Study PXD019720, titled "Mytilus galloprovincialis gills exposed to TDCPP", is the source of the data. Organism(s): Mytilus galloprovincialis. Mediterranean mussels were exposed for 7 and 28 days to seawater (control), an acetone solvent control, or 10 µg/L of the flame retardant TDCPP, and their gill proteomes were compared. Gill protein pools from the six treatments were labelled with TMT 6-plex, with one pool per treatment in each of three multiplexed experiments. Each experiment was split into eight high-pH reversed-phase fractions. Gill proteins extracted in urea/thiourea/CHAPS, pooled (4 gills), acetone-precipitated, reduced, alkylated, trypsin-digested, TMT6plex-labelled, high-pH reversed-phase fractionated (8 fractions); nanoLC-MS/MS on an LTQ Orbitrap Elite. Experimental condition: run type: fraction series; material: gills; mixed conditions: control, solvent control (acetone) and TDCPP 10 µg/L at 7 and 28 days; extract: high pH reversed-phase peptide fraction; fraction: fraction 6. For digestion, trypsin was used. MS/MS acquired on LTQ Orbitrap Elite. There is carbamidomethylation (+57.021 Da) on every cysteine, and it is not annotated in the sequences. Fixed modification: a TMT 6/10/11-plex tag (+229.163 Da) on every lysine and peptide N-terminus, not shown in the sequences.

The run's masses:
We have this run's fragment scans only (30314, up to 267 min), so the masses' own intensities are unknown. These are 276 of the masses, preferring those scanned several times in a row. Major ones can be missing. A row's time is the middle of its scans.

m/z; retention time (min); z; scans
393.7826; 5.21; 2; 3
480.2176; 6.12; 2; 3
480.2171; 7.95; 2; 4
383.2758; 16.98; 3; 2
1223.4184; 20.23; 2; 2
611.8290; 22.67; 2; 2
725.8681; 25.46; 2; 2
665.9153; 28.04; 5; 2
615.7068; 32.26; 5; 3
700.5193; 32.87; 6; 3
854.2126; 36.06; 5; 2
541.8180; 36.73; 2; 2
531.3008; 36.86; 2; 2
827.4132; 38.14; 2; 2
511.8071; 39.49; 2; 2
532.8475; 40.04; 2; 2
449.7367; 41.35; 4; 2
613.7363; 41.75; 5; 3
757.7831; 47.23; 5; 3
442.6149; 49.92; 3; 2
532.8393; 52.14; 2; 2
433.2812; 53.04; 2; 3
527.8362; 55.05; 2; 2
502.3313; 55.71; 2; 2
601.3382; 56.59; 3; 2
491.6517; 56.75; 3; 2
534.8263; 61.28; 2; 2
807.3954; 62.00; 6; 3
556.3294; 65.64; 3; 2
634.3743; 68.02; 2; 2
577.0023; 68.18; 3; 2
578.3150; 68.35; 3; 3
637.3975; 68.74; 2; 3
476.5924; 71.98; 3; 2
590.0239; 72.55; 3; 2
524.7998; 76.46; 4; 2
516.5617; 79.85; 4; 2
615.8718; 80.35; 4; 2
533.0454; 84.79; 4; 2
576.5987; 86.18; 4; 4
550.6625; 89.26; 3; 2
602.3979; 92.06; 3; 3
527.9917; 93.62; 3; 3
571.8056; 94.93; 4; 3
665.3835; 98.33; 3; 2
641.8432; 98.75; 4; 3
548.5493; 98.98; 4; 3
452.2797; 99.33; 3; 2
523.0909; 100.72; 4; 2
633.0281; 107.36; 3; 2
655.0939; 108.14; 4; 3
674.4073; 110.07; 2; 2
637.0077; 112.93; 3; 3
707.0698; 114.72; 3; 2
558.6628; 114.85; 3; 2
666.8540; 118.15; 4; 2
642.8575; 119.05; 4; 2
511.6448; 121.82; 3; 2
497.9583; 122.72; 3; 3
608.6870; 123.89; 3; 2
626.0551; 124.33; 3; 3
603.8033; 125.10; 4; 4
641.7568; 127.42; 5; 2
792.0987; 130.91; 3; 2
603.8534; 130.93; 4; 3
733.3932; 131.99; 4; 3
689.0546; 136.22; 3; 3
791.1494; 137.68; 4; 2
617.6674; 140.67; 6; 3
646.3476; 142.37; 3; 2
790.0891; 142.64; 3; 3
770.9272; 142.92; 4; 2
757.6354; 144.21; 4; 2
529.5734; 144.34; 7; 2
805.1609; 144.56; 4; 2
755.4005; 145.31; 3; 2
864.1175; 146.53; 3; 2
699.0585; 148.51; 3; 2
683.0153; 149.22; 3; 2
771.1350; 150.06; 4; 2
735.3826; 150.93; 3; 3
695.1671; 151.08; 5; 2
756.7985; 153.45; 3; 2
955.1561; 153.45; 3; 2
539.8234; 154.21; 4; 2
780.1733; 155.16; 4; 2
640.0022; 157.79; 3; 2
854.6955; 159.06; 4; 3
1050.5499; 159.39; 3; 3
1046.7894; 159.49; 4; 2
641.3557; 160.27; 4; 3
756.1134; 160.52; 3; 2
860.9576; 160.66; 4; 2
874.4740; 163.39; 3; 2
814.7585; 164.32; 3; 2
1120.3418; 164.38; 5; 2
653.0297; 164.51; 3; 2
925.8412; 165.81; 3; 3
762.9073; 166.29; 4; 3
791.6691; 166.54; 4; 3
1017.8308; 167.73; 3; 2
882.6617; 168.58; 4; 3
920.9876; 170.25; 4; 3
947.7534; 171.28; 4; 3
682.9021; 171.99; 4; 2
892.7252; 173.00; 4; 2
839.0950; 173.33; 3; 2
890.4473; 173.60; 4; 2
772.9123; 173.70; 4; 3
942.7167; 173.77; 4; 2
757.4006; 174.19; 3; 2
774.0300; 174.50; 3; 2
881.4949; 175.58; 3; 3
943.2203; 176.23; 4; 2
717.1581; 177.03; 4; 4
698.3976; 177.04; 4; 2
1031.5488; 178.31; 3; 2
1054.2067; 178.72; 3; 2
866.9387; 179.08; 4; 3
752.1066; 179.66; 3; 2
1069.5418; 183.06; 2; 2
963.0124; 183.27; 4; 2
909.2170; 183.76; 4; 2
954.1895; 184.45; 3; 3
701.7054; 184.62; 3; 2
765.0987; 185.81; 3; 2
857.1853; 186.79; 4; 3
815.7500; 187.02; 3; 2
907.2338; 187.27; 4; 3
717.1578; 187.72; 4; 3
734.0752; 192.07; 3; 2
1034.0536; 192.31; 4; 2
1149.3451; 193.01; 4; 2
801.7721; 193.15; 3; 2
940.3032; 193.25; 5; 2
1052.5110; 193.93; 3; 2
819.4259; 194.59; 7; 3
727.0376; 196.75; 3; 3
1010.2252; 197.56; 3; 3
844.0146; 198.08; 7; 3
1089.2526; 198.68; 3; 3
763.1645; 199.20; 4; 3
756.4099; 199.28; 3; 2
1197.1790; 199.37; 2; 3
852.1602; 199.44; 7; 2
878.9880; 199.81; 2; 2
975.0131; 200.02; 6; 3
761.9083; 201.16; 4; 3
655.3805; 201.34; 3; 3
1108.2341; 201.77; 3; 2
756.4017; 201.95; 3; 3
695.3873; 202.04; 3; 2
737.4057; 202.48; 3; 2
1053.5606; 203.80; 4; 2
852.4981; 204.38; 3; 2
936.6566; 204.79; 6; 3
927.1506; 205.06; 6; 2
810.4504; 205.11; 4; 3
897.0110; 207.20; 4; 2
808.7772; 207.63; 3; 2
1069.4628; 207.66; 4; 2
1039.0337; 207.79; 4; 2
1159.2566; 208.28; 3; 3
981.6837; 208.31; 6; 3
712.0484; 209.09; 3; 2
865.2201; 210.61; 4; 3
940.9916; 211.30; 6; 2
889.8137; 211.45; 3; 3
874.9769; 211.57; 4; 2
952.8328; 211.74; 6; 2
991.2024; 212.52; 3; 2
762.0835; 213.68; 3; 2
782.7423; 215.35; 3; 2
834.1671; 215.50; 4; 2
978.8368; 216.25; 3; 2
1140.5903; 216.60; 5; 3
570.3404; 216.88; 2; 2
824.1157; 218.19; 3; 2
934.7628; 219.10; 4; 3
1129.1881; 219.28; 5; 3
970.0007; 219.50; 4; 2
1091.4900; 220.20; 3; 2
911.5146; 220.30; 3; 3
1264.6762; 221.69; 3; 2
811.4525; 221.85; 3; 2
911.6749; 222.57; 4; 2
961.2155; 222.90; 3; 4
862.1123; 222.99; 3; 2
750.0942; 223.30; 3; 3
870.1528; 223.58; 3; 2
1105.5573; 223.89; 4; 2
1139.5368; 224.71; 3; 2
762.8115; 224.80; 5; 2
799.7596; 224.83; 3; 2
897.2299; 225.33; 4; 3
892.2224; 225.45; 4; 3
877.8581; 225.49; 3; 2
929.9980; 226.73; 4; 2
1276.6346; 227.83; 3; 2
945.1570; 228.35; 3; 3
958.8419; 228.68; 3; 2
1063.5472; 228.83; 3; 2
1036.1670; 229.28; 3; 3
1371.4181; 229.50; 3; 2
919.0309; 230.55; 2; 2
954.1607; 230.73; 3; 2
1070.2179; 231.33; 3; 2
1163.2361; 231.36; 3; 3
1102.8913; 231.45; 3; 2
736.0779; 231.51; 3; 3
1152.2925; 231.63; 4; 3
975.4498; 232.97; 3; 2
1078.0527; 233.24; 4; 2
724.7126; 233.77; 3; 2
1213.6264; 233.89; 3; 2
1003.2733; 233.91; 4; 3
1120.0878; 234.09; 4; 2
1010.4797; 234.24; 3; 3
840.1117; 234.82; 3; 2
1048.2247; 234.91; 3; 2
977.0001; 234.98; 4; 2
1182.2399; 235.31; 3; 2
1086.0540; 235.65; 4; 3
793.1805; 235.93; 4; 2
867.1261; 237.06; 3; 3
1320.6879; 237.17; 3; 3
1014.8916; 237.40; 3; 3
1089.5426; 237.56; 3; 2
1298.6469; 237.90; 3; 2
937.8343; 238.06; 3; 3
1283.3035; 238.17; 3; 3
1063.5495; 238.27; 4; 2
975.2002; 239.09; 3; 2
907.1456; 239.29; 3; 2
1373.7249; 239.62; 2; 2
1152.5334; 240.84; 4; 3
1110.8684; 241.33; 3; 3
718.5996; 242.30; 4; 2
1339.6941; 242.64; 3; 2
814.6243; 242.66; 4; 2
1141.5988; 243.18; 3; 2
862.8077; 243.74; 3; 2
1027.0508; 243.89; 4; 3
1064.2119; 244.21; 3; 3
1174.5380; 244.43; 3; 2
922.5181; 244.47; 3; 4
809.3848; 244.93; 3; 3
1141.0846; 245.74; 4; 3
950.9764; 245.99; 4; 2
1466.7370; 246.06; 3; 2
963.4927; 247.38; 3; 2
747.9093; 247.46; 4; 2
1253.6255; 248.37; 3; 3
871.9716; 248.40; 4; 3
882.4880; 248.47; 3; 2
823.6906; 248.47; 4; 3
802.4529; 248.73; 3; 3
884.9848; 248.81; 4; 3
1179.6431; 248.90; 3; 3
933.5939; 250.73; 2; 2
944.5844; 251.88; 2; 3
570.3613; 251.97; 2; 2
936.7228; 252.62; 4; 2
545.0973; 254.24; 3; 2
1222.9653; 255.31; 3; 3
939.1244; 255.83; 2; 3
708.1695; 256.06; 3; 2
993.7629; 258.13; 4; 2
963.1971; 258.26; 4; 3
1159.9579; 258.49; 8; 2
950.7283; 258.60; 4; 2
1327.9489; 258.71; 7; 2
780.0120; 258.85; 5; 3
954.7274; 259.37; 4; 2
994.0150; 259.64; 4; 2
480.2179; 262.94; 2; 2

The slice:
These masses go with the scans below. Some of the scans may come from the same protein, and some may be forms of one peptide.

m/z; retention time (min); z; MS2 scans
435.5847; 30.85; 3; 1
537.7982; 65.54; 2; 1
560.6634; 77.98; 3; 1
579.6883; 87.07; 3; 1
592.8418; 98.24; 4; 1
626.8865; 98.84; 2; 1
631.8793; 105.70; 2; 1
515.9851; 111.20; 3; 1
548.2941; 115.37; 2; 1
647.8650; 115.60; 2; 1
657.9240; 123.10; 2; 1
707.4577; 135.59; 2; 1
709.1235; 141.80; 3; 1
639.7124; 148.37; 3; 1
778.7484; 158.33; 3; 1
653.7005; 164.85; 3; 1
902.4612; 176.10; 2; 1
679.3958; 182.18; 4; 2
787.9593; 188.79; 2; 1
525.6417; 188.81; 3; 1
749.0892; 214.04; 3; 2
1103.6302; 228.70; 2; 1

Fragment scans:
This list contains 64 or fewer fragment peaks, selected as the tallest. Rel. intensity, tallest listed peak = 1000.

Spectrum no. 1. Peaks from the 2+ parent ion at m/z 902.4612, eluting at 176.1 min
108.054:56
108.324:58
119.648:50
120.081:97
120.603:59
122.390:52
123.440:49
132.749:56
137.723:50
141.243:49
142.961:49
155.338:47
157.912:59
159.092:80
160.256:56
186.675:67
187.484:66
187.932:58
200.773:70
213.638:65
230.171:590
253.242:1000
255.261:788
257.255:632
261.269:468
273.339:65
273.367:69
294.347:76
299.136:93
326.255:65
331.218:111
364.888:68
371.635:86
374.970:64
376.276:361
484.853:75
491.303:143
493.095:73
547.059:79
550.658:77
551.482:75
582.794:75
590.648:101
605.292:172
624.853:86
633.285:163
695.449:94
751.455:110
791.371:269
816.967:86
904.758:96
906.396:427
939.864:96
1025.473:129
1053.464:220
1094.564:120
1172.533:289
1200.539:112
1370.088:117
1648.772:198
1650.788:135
Peak labels: 376.276 y_1 +K; 491.303 y_2 +D; 751.455 y_4 +FI; 633.285 b_3 +ENC; 906.396 b_5 +WS; 1053.464 b_6 +F; 1200.539 b_7 +F; 331.218 a_1; 605.292 a_3; 1025.473 a_6; 1172.533 a_7; 120.081 imm. F; 159.092 imm. W; 230.171 whole tag
Possible identities:
* ENCWSFFIDK: confident, 99%
Source protein: Dynein heavy chain, axonemal (MGAL_10B063050, A0A8B6DPS1)

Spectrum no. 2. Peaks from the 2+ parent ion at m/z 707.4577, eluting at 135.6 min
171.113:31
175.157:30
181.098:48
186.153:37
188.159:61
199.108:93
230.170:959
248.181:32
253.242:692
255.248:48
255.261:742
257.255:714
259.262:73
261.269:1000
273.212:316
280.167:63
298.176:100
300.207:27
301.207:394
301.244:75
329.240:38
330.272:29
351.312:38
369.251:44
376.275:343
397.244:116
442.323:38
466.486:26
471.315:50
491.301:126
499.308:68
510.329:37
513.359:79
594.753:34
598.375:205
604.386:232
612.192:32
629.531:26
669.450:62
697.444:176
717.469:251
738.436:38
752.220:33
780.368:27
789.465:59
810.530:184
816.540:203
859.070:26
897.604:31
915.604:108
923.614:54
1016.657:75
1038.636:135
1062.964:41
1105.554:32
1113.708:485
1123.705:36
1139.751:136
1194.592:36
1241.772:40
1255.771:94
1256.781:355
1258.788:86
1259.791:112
Peak labels: 376.275 y_1 +K; 491.301 y_2 +D; 604.386 y_3 +L; 717.469 y_4 +L; 816.540 y_5 +V; 915.604 y_6 +V; 1016.657 y_7 +T; 1113.708 y_8 +P; 301.207 b_1 +A; 499.308 b_3 +PT; 598.375 b_4 +V; 697.444 b_5 +V; 810.530 b_6 +L; 923.614 b_7 +L; 1038.636 b_8 +D; 897.604 y_6-H2O; 273.212 a_1; 471.315 a_3; 669.450 a_5; 280.167 int. PTV-H2O; 298.176 int. PTV; 397.244 int. PTVV; 510.329 int. PTVVL; 230.170 whole tag
Possible identities:
* APTVVLLDK: confident, 99%
Source protein: Uncharacterized protein (MGAL_10B071818, A0A8B6D982)

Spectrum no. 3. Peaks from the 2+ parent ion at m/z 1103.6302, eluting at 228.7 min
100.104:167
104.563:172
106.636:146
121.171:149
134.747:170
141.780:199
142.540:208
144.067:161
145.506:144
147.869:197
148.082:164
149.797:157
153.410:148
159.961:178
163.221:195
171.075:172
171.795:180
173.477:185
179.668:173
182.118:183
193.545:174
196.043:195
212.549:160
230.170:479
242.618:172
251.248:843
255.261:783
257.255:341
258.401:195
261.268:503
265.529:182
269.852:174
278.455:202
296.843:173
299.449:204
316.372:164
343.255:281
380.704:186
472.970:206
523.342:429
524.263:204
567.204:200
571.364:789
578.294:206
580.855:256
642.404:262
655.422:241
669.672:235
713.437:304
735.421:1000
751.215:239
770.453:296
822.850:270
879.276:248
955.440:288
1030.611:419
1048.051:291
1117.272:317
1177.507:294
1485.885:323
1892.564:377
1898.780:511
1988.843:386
Peak labels: 523.342 y_2 +FK; 735.421 y_4 +PD; 343.255 b_1 +L; 571.364 b_3 +LD; 642.404 b_4 +A; 713.437 b_5 +A; 770.453 b_6 +G; 1030.611 b_8 +LF; 230.170 whole tag
Possible identities:
* LLDAAGLFEVNVPDFK: confident, 99%
Source protein: Dynein heavy chain, axonemal (MGAL_10B063050, A0A8B6DPS1)

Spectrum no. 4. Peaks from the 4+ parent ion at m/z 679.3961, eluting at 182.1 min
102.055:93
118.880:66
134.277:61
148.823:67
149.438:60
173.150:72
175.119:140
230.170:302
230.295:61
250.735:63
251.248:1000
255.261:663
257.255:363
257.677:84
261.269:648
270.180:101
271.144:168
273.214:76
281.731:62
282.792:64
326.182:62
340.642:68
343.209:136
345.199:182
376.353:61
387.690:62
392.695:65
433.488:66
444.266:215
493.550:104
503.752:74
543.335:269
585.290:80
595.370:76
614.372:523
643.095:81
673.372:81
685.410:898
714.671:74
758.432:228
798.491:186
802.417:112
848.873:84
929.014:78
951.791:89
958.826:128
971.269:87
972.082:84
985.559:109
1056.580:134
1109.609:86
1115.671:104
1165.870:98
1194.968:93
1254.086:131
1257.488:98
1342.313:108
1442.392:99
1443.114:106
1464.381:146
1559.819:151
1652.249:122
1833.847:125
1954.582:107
Peak labels: 175.119 y_1 +R; 343.209 y_3 +PA; 1115.671 y_9; 345.199 b_1 +D; 444.266 b_2 +V; 543.335 b_3 +V; 614.372 b_4 +A; 685.410 b_5 +A; 798.491 b_6 +L; 1056.580 b_8 +EE; 326.182 y_3-NH3; 595.370 y_5-NH3; 758.432 y_6-NH3; 985.559 y_8-NH3; 1109.609 b_9-H2O; 270.180 int. VVA; 673.372 int. EAKD; 102.055 imm. E; 230.170 whole tag
Possible identities:
* DVVAALEEAKDINIYLRPAR: confident, 99%
Source protein: Dynein heavy chain, axonemal (MGAL_10B063050, A0A8B6DPS1)

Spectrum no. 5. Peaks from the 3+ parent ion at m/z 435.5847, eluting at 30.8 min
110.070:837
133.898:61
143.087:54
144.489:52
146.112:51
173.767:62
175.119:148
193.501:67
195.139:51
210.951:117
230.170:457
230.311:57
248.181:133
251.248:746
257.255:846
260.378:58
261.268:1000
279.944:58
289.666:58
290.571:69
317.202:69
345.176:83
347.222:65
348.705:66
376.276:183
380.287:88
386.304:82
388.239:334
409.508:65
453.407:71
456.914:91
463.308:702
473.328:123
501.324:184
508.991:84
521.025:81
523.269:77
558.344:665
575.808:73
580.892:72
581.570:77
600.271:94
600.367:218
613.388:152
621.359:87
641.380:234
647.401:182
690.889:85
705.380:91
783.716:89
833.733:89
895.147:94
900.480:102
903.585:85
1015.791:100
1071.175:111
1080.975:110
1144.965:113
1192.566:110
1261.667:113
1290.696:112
Peak labels: 376.276 y_1 +K; 463.308 y_2 +S; 600.367 y_3 +H; 317.202 b_1 +S; 388.239 b_2 +A; 501.324 b_3 +I; 558.344 b_4 +G; 705.380 b_5 +M[+15.9949]; 900.480 y_6-NH3; 641.380 b_5-CH4SO; 473.328 a_3; 110.070 imm. H; 230.170 whole tag
Possible identities:
* SAIGM[+15.9949]HSK: confident, 99%
Source protein: Dynein heavy chain, axonemal (MGAL_10B063050, A0A8B6DPS1)

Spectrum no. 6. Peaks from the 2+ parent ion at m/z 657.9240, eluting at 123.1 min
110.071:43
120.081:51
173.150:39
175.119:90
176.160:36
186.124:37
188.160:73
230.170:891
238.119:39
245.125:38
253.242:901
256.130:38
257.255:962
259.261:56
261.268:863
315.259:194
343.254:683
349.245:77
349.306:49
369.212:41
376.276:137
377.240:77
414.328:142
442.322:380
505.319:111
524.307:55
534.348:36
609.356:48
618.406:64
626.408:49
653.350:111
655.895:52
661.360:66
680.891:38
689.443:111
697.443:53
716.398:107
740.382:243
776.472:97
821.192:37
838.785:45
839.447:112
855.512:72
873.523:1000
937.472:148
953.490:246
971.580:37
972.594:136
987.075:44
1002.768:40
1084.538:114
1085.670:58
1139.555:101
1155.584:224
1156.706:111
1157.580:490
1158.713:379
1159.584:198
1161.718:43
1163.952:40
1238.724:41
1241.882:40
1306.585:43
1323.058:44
Peak labels: 376.276 y_1 +K; 505.319 y_2 +E; 618.406 y_3 +L; 689.443 y_4 +A; 776.472 y_5 +S; 873.523 y_6 +P; 972.594 y_7 +V; 343.254 b_1 +L; 442.322 b_2 +V; 626.408 b_4 +PS; 697.443 b_5 +A; 855.512 y_6-H2O; 315.259 a_1; 414.328 a_2; 238.119 int. PSA-H2O; 256.130 int. PSA; 369.212 int. PSAL; 230.170 whole tag
Possible identities:
* LVPSALEK: confident, 99%
Source protein: Glutathione peroxidase (MGAL_10B089564, A0A8B6FFK4)

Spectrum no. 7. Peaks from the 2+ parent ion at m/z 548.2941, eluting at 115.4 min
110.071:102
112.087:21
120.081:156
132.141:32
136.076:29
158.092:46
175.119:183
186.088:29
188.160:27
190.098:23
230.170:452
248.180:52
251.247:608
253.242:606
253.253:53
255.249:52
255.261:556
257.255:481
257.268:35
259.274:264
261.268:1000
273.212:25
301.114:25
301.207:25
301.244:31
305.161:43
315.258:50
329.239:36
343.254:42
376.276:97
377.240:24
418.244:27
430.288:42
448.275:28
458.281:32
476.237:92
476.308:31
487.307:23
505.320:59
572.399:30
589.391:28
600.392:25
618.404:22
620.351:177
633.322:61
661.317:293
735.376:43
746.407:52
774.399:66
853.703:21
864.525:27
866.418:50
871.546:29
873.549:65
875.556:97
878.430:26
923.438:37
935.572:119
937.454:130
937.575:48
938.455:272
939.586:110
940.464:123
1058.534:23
Peak labels: 175.119 y_1 +R; 620.351 y_5; 735.376 y_6 +D; 476.237 b_2 +MD; 661.317 b_4 +AN; 774.399 b_5 +L; 158.092 y_1-NH3; 305.161 y_2-NH3; 418.244 y_3-NH3; 633.322 a_4; 746.407 a_5; 112.087 imm. R-NH3; 120.081 imm. F; 230.170 whole tag
Possible identities:
* MDANLFR: fairly confident, 90%
Source protein: Uncharacterized protein (MGAL_10B071818, A0A8B6D982)

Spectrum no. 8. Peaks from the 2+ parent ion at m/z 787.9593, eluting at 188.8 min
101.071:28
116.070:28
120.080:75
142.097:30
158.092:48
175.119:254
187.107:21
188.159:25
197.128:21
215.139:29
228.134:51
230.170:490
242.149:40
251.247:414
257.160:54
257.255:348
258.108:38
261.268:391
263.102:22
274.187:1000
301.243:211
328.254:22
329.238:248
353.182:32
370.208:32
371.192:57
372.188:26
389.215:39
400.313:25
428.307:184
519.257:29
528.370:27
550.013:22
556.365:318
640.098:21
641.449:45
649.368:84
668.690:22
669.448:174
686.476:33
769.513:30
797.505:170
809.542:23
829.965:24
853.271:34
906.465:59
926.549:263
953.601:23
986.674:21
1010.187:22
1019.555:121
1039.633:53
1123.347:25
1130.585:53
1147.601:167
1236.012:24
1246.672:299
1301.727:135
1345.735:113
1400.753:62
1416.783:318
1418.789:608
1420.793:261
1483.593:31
Peak labels: 175.119 y_1 +R; 274.187 y_2 +V; 389.215 y_3 +D; 649.368 y_5 +LF; 906.465 y_7 +QE; 1019.555 y_8 +L; 1147.601 y_9 +Q; 1246.672 y_10 +V; 329.238 b_1 +V; 428.307 b_2 +V; 556.365 b_3 +Q; 669.448 b_4 +L; 797.505 b_5 +Q; 926.549 b_6 +E; 1039.633 b_7 +L; 1301.727 b_9 +FD; 158.092 y_1-NH3; 257.160 y_2-NH3; 372.188 y_3-NH3; 519.257 y_4-NH3; 1130.585 y_9-NH3; 301.243 a_1; 400.313 a_2; 528.370 a_3; 641.449 a_4; 769.513 a_5; 228.134 int. VQ; 242.149 int. QL; 258.108 int. QE; 263.102 int. FD; 353.182 int. LQE-H2O; 370.208 int. QLQ; 371.192 int. LQE; 101.071 imm. Q; 120.080 imm. F; 230.170 whole tag
Possible identities:
* VVQLQELFDVR: confident, 99%
Source protein: a variant or close relative of Dynein heavy chain, axonemal (MGAL_10B063050, A0A8B6DPS1)

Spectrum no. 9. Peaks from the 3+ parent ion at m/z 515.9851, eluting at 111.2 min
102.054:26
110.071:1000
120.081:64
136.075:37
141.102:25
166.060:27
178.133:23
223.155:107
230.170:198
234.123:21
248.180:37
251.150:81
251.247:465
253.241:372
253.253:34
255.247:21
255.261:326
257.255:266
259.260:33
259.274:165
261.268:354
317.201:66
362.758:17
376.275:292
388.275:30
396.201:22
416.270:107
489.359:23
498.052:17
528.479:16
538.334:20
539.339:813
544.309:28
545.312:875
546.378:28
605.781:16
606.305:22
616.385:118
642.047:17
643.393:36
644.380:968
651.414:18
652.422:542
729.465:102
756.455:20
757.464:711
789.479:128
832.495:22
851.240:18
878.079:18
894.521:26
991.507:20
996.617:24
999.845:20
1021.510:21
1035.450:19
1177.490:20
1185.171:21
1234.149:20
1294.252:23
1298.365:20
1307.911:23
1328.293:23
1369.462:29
Peak labels: 376.275 y_1 +K; 539.339 y_2 +Y; 652.422 y_3 +I; 789.479 y_4 +H; 317.201 b_1 +S; 416.270 b_2 +V; 545.312 b_3 +E; 644.380 b_4 +V; 757.464 b_5 +L; 894.521 b_6 +H; 388.275 a_2; 616.385 a_4; 729.465 a_5; 223.155 int. LH-CO; 251.150 int. LH; 102.054 imm. E; 110.071 imm. H; 136.075 imm. Y; 230.170 whole tag
Possible identities:
* SVEVLHIYK: confident, 99%
Source protein: Dynein heavy chain, axonemal (MGAL_10B063050, A0A8B6DPS1)

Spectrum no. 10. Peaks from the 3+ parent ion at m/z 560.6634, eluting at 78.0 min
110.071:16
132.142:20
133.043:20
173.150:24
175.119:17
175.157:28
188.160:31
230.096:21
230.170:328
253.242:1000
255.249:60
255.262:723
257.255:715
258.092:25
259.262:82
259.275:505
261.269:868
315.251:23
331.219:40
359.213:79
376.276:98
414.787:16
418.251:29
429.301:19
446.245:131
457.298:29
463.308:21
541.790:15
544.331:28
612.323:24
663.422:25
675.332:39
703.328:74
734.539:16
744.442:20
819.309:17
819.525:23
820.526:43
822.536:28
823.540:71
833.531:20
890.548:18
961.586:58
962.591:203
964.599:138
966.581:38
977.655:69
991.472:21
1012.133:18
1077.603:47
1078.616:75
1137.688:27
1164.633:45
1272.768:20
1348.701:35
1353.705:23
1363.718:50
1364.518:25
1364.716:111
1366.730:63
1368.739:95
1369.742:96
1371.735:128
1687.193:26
Peak labels: 376.276 y_1 +K; 977.655 y_4 +PFK; 1137.688 y_5 +C; 359.213 b_1 +E; 446.245 b_2 +S; 703.328 b_4 +PC; 331.219 a_1; 418.251 a_2; 675.332 a_4; 133.043 imm. C(cam); 230.170 whole tag
Possible identities:
* ESPCPFKK: leaning, 80%
Source protein: Sialate O-acetylesterase (MGAL_10B088044, A0A8B6FQ59), if the peptide is right
Apparently also in the isolation window: GAVSLSK (2+), giving 457.298 b_3; 463.308 y_2; 544.331 b_4; 663.422 y_4; 744.442 b_6; 833.531 y_6

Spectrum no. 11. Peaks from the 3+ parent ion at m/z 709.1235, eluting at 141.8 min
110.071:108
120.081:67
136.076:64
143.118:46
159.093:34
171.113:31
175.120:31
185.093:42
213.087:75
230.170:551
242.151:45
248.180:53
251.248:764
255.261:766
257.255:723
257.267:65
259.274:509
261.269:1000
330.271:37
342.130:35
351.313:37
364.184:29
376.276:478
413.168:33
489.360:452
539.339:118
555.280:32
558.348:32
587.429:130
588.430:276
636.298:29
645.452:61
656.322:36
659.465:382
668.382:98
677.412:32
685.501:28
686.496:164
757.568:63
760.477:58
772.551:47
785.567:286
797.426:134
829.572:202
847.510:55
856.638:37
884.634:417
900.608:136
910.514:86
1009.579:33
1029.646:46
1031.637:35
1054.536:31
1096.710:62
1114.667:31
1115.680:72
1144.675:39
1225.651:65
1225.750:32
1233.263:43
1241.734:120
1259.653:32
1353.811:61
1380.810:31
Peak labels: 376.276 y_1 +K; 489.360 y_2 +L; 588.430 y_3 +V; 659.465 y_4 +A; 772.551 y_5 +L; 829.572 y_6 +G; 900.608 y_7 +A; 1029.646 y_8 +E; 1144.675 y_9 +D; 1241.734 y_10 +P; 587.429 b_1 +K; 686.496 b_2 +V; 785.567 b_3 +V; 884.634 b_4 +V; 1096.710 b_6 +PD; 1225.750 b_7 +E; 1353.811 b_9 +AG; 677.412 b_9++; 757.568 a_3; 856.638 a_4; 242.151 int. AGL; 342.130 int. PDE; 413.168 int. PDEA; 230.170 whole tag
Possible identities:
* KVVVPDEAGLAVLK: confident, 99%
Source protein: Uncharacterized protein (MGAL_10B071818, A0A8B6D982)

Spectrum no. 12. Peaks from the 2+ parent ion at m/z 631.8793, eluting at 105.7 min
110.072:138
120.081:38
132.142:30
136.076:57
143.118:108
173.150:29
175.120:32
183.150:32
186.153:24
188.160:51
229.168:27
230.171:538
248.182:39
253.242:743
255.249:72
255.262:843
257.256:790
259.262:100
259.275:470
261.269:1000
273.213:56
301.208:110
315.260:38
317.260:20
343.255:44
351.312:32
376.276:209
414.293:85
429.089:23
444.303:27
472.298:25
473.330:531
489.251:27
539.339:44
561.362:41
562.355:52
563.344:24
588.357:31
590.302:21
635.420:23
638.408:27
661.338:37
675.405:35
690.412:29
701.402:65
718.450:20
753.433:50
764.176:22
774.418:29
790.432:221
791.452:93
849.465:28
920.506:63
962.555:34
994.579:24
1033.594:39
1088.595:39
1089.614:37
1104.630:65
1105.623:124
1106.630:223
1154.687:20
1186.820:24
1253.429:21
Peak labels: 376.276 y_1 +K; 473.330 y_2 +P; 588.357 y_3 +D; 849.465 y_5 +FN; 962.555 y_6 +L; 301.208 b_1 +A; 414.293 b_2 +L; 561.362 b_3 +F; 675.405 b_4 +N; 790.432 b_5 +D; 273.213 a_1; 120.081 imm. F; 230.171 whole tag
Possible identities:
* ALFNDPK: confident, 99%
Source protein: Uncharacterized protein (MGAL_10B071818, A0A8B6D982)

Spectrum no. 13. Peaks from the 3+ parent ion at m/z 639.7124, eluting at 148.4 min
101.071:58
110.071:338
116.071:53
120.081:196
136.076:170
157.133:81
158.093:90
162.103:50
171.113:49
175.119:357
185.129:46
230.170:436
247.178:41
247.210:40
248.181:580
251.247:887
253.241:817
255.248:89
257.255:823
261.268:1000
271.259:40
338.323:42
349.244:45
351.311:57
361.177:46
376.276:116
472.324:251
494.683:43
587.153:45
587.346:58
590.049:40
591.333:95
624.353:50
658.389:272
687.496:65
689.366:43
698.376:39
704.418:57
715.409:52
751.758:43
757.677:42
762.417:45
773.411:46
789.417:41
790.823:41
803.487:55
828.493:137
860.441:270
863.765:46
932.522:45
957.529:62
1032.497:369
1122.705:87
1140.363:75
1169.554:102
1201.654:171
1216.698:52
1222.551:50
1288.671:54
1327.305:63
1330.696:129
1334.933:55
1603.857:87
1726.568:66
Peak labels: 175.119 y_1 +R; 472.324 y_4 +LAL; 587.346 y_5 +D; 715.409 y_6 +Q; 828.493 y_7 +L; 957.529 y_8 +E; 1201.654 y_10 +ML; 1330.696 y_11 +E; 158.093 y_1-NH3; 698.376 y_6-NH3; 101.071 imm. Q; 230.170 whole tag
Possible identities:
* KEMLELQDLALR: fairly confident, 90%
Source protein: DNA polymerase (MGAL_10B049559, A0A8B6EXQ4)

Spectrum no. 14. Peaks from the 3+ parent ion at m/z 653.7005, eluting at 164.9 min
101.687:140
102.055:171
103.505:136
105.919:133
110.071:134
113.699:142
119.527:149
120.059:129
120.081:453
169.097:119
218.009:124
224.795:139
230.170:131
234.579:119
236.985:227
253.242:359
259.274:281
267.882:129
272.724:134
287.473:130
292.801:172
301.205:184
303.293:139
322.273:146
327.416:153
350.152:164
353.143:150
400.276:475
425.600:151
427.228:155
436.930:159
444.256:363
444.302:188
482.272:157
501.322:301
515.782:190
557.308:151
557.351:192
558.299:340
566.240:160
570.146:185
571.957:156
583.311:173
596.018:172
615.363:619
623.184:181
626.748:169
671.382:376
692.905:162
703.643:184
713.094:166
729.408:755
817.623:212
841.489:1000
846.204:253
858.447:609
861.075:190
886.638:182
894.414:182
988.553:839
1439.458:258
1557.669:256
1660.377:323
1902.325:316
Peak labels: 444.256 y_4; 558.299 y_5 +N; 671.382 y_6 +I; 841.489 y_8 +GI; 988.553 y_9 +F; 301.205 b_1 +A; 400.276 b_2 +V; 501.322 b_3 +T; 615.363 b_4 +N; 729.408 b_5 +N; 858.447 b_6 +E; 427.228 y_4-NH3; 169.097 int. PA; 102.055 imm. E; 120.081 imm. F; 230.170 whole tag
Possible identities:
* AVTNNELFGIINPATR: confident, 99%
Source protein: Dynein heavy chain, axonemal (MGAL_10B063050, A0A8B6DPS1)

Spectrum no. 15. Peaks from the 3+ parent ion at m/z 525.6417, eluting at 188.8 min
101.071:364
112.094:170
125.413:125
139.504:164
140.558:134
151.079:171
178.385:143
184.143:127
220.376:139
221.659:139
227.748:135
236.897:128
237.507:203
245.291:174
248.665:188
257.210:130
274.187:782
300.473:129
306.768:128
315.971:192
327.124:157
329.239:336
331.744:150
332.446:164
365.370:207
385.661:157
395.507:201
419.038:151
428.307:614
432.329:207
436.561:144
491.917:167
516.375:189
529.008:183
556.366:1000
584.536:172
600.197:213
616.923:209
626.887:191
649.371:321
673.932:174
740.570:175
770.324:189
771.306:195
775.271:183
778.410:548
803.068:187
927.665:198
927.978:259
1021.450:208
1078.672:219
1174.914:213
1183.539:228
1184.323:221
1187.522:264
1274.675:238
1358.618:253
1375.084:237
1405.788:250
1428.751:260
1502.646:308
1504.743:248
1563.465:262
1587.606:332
The same neutral mass as scan 8, in a different charge state and at about the same time. Recurring here: that scan's b_1, b_2, b_3, y_2 and y_5.
Peak labels: 274.187 y_2 +VR; 649.371 y_5 +LFD; 778.410 y_6 +E; 329.239 b_1 +V; 428.307 b_2 +V; 556.366 b_3 +Q; 101.071 imm. Q
Possible identities:
* VVQLQELFDVR: confident, 99%
Source protein: a variant or close relative of Dynein heavy chain, axonemal (MGAL_10B063050, A0A8B6DPS1)

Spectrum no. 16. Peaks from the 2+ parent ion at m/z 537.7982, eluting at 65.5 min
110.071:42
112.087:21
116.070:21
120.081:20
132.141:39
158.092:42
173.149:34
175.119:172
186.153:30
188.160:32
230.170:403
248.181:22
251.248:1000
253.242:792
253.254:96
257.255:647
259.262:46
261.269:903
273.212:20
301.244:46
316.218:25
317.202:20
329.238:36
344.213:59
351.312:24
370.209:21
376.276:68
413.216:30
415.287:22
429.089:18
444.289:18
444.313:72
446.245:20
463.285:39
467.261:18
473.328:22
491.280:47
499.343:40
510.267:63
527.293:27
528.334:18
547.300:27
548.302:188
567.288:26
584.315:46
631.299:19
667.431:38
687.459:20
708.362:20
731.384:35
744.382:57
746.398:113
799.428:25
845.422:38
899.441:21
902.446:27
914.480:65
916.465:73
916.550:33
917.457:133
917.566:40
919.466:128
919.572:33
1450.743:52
Peak labels: 175.119 y_1 +R; 527.293 y_5; 584.315 y_6 +G; 731.384 y_7 +F; 344.213 b_1 +N; 491.280 b_2 +F; 548.302 b_3 +G; 799.428 b_6 +PPG; 158.092 y_1-NH3; 413.216 y_4-NH3; 510.267 y_5-NH3; 567.288 y_6-NH3; 316.218 a_1; 463.285 a_2; 112.087 imm. R-NH3; 120.081 imm. F; 230.170 whole tag
Possible identities:
* NFGPPGTR: fairly confident, 90%
Source protein: Dynein heavy chain, axonemal (MGAL_10B063050, A0A8B6DPS1)

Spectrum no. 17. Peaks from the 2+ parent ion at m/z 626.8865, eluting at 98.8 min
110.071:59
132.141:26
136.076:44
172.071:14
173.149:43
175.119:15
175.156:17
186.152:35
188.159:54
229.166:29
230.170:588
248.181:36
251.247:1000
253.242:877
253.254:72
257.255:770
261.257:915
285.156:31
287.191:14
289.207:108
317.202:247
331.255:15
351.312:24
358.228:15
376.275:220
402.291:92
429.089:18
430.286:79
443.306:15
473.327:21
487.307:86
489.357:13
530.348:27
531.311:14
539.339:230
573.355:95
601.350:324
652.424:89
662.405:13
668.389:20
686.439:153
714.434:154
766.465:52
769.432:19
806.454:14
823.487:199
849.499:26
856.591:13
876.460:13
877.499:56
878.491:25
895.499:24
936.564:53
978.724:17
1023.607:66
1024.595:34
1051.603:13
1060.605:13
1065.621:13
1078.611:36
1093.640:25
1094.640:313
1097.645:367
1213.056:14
Peak labels: 376.275 y_1 +K; 539.339 y_2 +Y; 652.424 y_3 +I; 766.465 y_4 +N; 823.487 y_5 +G; 936.564 y_6 +I; 317.202 b_1 +S; 430.286 b_2 +I; 487.307 b_3 +G; 601.350 b_4 +N; 714.434 b_5 +I; 877.499 b_6 +Y; 806.454 y_5-NH3; 289.207 a_1; 402.291 a_2; 573.355 a_4; 686.439 a_5; 849.499 a_6; 285.156 int. IGN; 136.076 imm. Y; 230.170 whole tag
Possible identities:
* SIGNIYK: confident, 98%
Source protein: Dynein heavy chain, axonemal (MGAL_10B063050, A0A8B6DPS1)

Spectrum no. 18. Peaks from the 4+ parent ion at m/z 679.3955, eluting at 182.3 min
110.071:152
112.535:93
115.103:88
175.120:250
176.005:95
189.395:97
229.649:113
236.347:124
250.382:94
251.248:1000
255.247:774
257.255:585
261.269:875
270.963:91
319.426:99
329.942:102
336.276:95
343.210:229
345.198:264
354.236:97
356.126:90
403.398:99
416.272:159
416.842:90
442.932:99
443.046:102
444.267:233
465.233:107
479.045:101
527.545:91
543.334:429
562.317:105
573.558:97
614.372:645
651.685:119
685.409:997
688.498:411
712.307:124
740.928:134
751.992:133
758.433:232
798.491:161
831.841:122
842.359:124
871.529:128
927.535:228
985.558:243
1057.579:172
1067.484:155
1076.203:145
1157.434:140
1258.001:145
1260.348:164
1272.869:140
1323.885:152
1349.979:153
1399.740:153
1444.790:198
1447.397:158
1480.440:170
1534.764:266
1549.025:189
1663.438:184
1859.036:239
The same precursor as scan 4 and at about the same time. Recurring here: scan 4's b_1, b_2, b_3, b_4, b_5, b_6, y_1 and y_3.
Peak labels: 175.120 y_1 +R; 343.210 y_3 +PA; 345.198 b_1 +D; 444.267 b_2 +V; 543.334 b_3 +V; 614.372 b_4 +A; 685.409 b_5 +A; 798.491 b_6 +L; 927.535 b_7 +E; 758.433 y_6-NH3; 985.558 y_8-NH3; 416.272 a_2
Possible identities:
* DVVAALEEAKDINIYLRPAR: fairly confident, 90%
Source protein: Dynein heavy chain, axonemal (MGAL_10B063050, A0A8B6DPS1)

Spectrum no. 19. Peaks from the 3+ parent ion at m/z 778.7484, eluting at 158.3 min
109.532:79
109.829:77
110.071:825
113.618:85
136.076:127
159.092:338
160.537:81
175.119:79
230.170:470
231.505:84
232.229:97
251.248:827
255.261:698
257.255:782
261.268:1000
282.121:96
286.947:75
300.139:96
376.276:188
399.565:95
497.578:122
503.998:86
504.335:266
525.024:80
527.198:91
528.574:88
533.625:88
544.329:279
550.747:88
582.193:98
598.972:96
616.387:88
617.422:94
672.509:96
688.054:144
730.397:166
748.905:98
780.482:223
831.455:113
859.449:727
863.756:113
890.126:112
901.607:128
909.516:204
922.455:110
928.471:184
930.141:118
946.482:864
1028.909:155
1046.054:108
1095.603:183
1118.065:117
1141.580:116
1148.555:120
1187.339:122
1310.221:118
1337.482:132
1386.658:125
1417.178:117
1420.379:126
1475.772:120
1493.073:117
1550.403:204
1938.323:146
Peak labels: 376.276 y_1 +K; 504.335 y_2 +Q; 617.422 y_3 +I; 780.482 y_4 +Y; 909.516 y_5 +E; 1095.603 y_6 +W; 1475.772 y_10; 544.329 b_3 +SLN; 859.449 b_5 +WE; 946.482 b_6 +S; 928.471 b_6-H2O; 831.455 a_5; 282.121 int. SHG; 110.071 imm. H; 136.076 imm. Y; 159.092 imm. W; 230.170 whole tag
Possible identities:
* SLNWESHGVWEYIQK: confident, 99%
Source protein: a variant or close relative of Dynein heavy chain, axonemal (MGAL_10B063050, A0A8B6DPS1)

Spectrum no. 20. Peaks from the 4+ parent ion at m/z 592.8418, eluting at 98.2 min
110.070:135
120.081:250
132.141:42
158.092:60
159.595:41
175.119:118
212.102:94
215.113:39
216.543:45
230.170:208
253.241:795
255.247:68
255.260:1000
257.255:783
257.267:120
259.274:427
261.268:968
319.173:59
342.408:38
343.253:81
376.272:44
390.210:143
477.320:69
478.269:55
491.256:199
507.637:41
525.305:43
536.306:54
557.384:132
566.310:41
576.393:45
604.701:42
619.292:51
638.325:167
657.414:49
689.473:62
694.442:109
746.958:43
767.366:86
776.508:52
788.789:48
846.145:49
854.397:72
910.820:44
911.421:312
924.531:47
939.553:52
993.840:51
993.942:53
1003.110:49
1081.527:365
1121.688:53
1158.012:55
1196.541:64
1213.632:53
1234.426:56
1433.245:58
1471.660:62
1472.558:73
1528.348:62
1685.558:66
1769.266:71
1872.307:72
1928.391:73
Peak labels: 175.119 y_1 +R; 319.173 y_3 +SG; 390.210 y_4 +A; 491.256 y_5 +T; 638.325 y_6 +F; 767.366 y_7 +E; 854.397 y_8 +S; 911.421 y_9 +G; 1081.527 y_11 +GI; 1196.541 y_12 +D; 343.253 b_1 +L; 939.553 b_11++; 158.092 y_1-NH3; 215.113 y_2-NH3; 120.081 imm. F; 230.170 whole tag
Possible identities:
* LKDKDGIGSEFTASGR: confident, 99%
Source protein: Uncharacterized protein (MGAL_10B071818, A0A8B6D982)

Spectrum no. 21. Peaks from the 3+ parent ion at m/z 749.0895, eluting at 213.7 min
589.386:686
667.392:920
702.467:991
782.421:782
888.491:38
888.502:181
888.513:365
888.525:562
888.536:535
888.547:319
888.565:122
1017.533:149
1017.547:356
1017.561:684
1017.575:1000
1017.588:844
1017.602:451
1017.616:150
Peak labels: 667.392 y_4; 782.421 y_5 +D; 589.386 b_3 +VFL; 702.467 b_4 +L; 888.536 b_6 +GE; 1017.588 b_7 +E
Possible identities:
* VFLLGEEVALYDGAYK: fairly confident, 90%
Source protein: Pyruvate dehydrogenase E1 component subunit beta (MGAL_10B004524, A0A8B6FHZ6)

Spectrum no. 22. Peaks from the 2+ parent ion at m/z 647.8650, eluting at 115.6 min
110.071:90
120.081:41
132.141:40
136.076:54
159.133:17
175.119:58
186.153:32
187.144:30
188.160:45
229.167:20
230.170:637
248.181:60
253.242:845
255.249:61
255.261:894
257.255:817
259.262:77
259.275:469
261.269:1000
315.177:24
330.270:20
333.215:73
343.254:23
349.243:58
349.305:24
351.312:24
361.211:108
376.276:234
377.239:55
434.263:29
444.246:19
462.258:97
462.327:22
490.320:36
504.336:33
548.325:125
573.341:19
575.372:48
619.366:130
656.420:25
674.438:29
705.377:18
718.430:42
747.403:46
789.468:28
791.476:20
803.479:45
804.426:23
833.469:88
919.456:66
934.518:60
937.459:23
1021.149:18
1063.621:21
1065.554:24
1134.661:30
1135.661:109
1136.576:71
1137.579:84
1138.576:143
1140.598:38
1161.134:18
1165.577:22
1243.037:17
Peak labels: 376.276 y_1 +K; 548.325 y_3 +GD; 833.469 y_5 +WV; 934.518 y_6 +T; 361.211 b_1 +M; 462.258 b_2 +T; 747.403 b_4 +WV; 804.426 b_5 +G; 919.456 b_6 +D; 444.246 b_2-H2O; 333.215 a_1; 434.263 a_2; 230.170 whole tag
Possible identities:
* MTWVGDK: fairly confident, 90%
Source protein: Uncharacterized protein (MGAL_10B071818, A0A8B6D982)

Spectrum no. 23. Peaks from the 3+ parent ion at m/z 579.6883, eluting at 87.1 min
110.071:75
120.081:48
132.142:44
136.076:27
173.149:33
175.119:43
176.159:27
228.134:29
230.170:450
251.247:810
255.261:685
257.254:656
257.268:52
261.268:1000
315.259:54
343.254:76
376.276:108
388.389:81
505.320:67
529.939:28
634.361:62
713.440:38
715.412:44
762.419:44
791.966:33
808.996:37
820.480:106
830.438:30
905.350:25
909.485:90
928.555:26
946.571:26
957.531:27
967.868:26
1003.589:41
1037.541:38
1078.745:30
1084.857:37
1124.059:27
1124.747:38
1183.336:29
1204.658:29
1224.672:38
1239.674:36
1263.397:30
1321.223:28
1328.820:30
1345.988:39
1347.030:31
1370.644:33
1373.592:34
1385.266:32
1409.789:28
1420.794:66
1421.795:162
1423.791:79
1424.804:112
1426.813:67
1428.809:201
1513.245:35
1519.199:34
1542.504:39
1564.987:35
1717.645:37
Peak labels: 376.276 y_1 +K; 505.320 y_2 +E; 634.361 y_3 +E; 762.419 y_4 +Q; 909.485 y_5 +F; 1037.541 y_6 +Q; 343.254 b_1 +L; 315.259 a_1; 120.081 imm. F; 230.170 whole tag
Possible identities:
* LKQFQEEK: fairly confident, 90%
Source protein: UBX domain-containing protein (MGAL_10B046243, A0A8B6HBE5)

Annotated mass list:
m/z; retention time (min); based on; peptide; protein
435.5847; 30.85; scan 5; SAIGM[+15.9949]HSK; Dynein heavy chain, axonemal (A0A8B6DPS1)
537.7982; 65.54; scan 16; NFGPPGTR; Dynein heavy chain, axonemal (A0A8B6DPS1)
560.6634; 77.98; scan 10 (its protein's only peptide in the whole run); ESPCPFKK (uncertain); Sialate O-acetylesterase (A0A8B6FQ59), if the peptide is right (rests on one peptide)
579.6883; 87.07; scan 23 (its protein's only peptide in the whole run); LKQFQEEK; UBX domain-containing protein (A0A8B6HBE5) (rests on one peptide)
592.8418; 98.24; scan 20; LKDKDGIGSEFTASGR; Uncharacterized protein (A0A8B6D982)
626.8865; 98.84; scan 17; SIGNIYK; Dynein heavy chain, axonemal (A0A8B6DPS1)
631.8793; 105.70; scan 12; ALFNDPK; Uncharacterized protein (A0A8B6D982)
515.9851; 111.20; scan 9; SVEVLHIYK; Dynein heavy chain, axonemal (A0A8B6DPS1)
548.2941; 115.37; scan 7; MDANLFR; Uncharacterized protein (A0A8B6D982)
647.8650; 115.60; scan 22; MTWVGDK; Uncharacterized protein (A0A8B6D982)
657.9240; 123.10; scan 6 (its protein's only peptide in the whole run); LVPSALEK; Glutathione peroxidase (A0A8B6FFK4) (rests on one peptide)
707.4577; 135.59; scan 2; APTVVLLDK; Uncharacterized protein (A0A8B6D982)
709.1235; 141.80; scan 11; KVVVPDEAGLAVLK; Uncharacterized protein (A0A8B6D982)
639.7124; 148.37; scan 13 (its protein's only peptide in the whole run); KEMLELQDLALR; DNA polymerase (A0A8B6EXQ4) (rests on one peptide)
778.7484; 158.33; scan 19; SLNWESHGVWEYIQK; a variant or close relative of Dynein heavy chain, axonemal (A0A8B6DPS1)
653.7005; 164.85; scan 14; AVTNNELFGIINPATR; Dynein heavy chain, axonemal (A0A8B6DPS1)
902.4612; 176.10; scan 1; ENCWSFFIDK; Dynein heavy chain, axonemal (A0A8B6DPS1)
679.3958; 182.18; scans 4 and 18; DVVAALEEAKDINIYLRPAR; Dynein heavy chain, axonemal (A0A8B6DPS1)
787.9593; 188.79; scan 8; VVQLQELFDVR; a variant or close relative of Dynein heavy chain, axonemal (A0A8B6DPS1)
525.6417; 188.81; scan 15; VVQLQELFDVR; a variant or close relative of Dynein heavy chain, axonemal (A0A8B6DPS1)
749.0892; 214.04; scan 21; VFLLGEEVALYDGAYK; Pyruvate dehydrogenase E1 component subunit beta (A0A8B6FHZ6)
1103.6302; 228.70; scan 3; LLDAAGLFEVNVPDFK; Dynein heavy chain, axonemal (A0A8B6DPS1)

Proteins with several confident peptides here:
- Scans 1, 3, 4, 5, 8, 9, 14, 15, 16, 17, 18 and 19: 10 peptides of Dynein heavy chain, axonemal (MGAL_10B063050, A0A8B6DPS1) or of its close relatives.
- Scans 2, 7, 11, 12, 20 and 22: 6 peptides of Uncharacterized protein (MGAL_10B071818, A0A8B6D982). These scans cover residues 55-63, 206-221, 347-353, 356-369 and 415-428 of its 580 residues.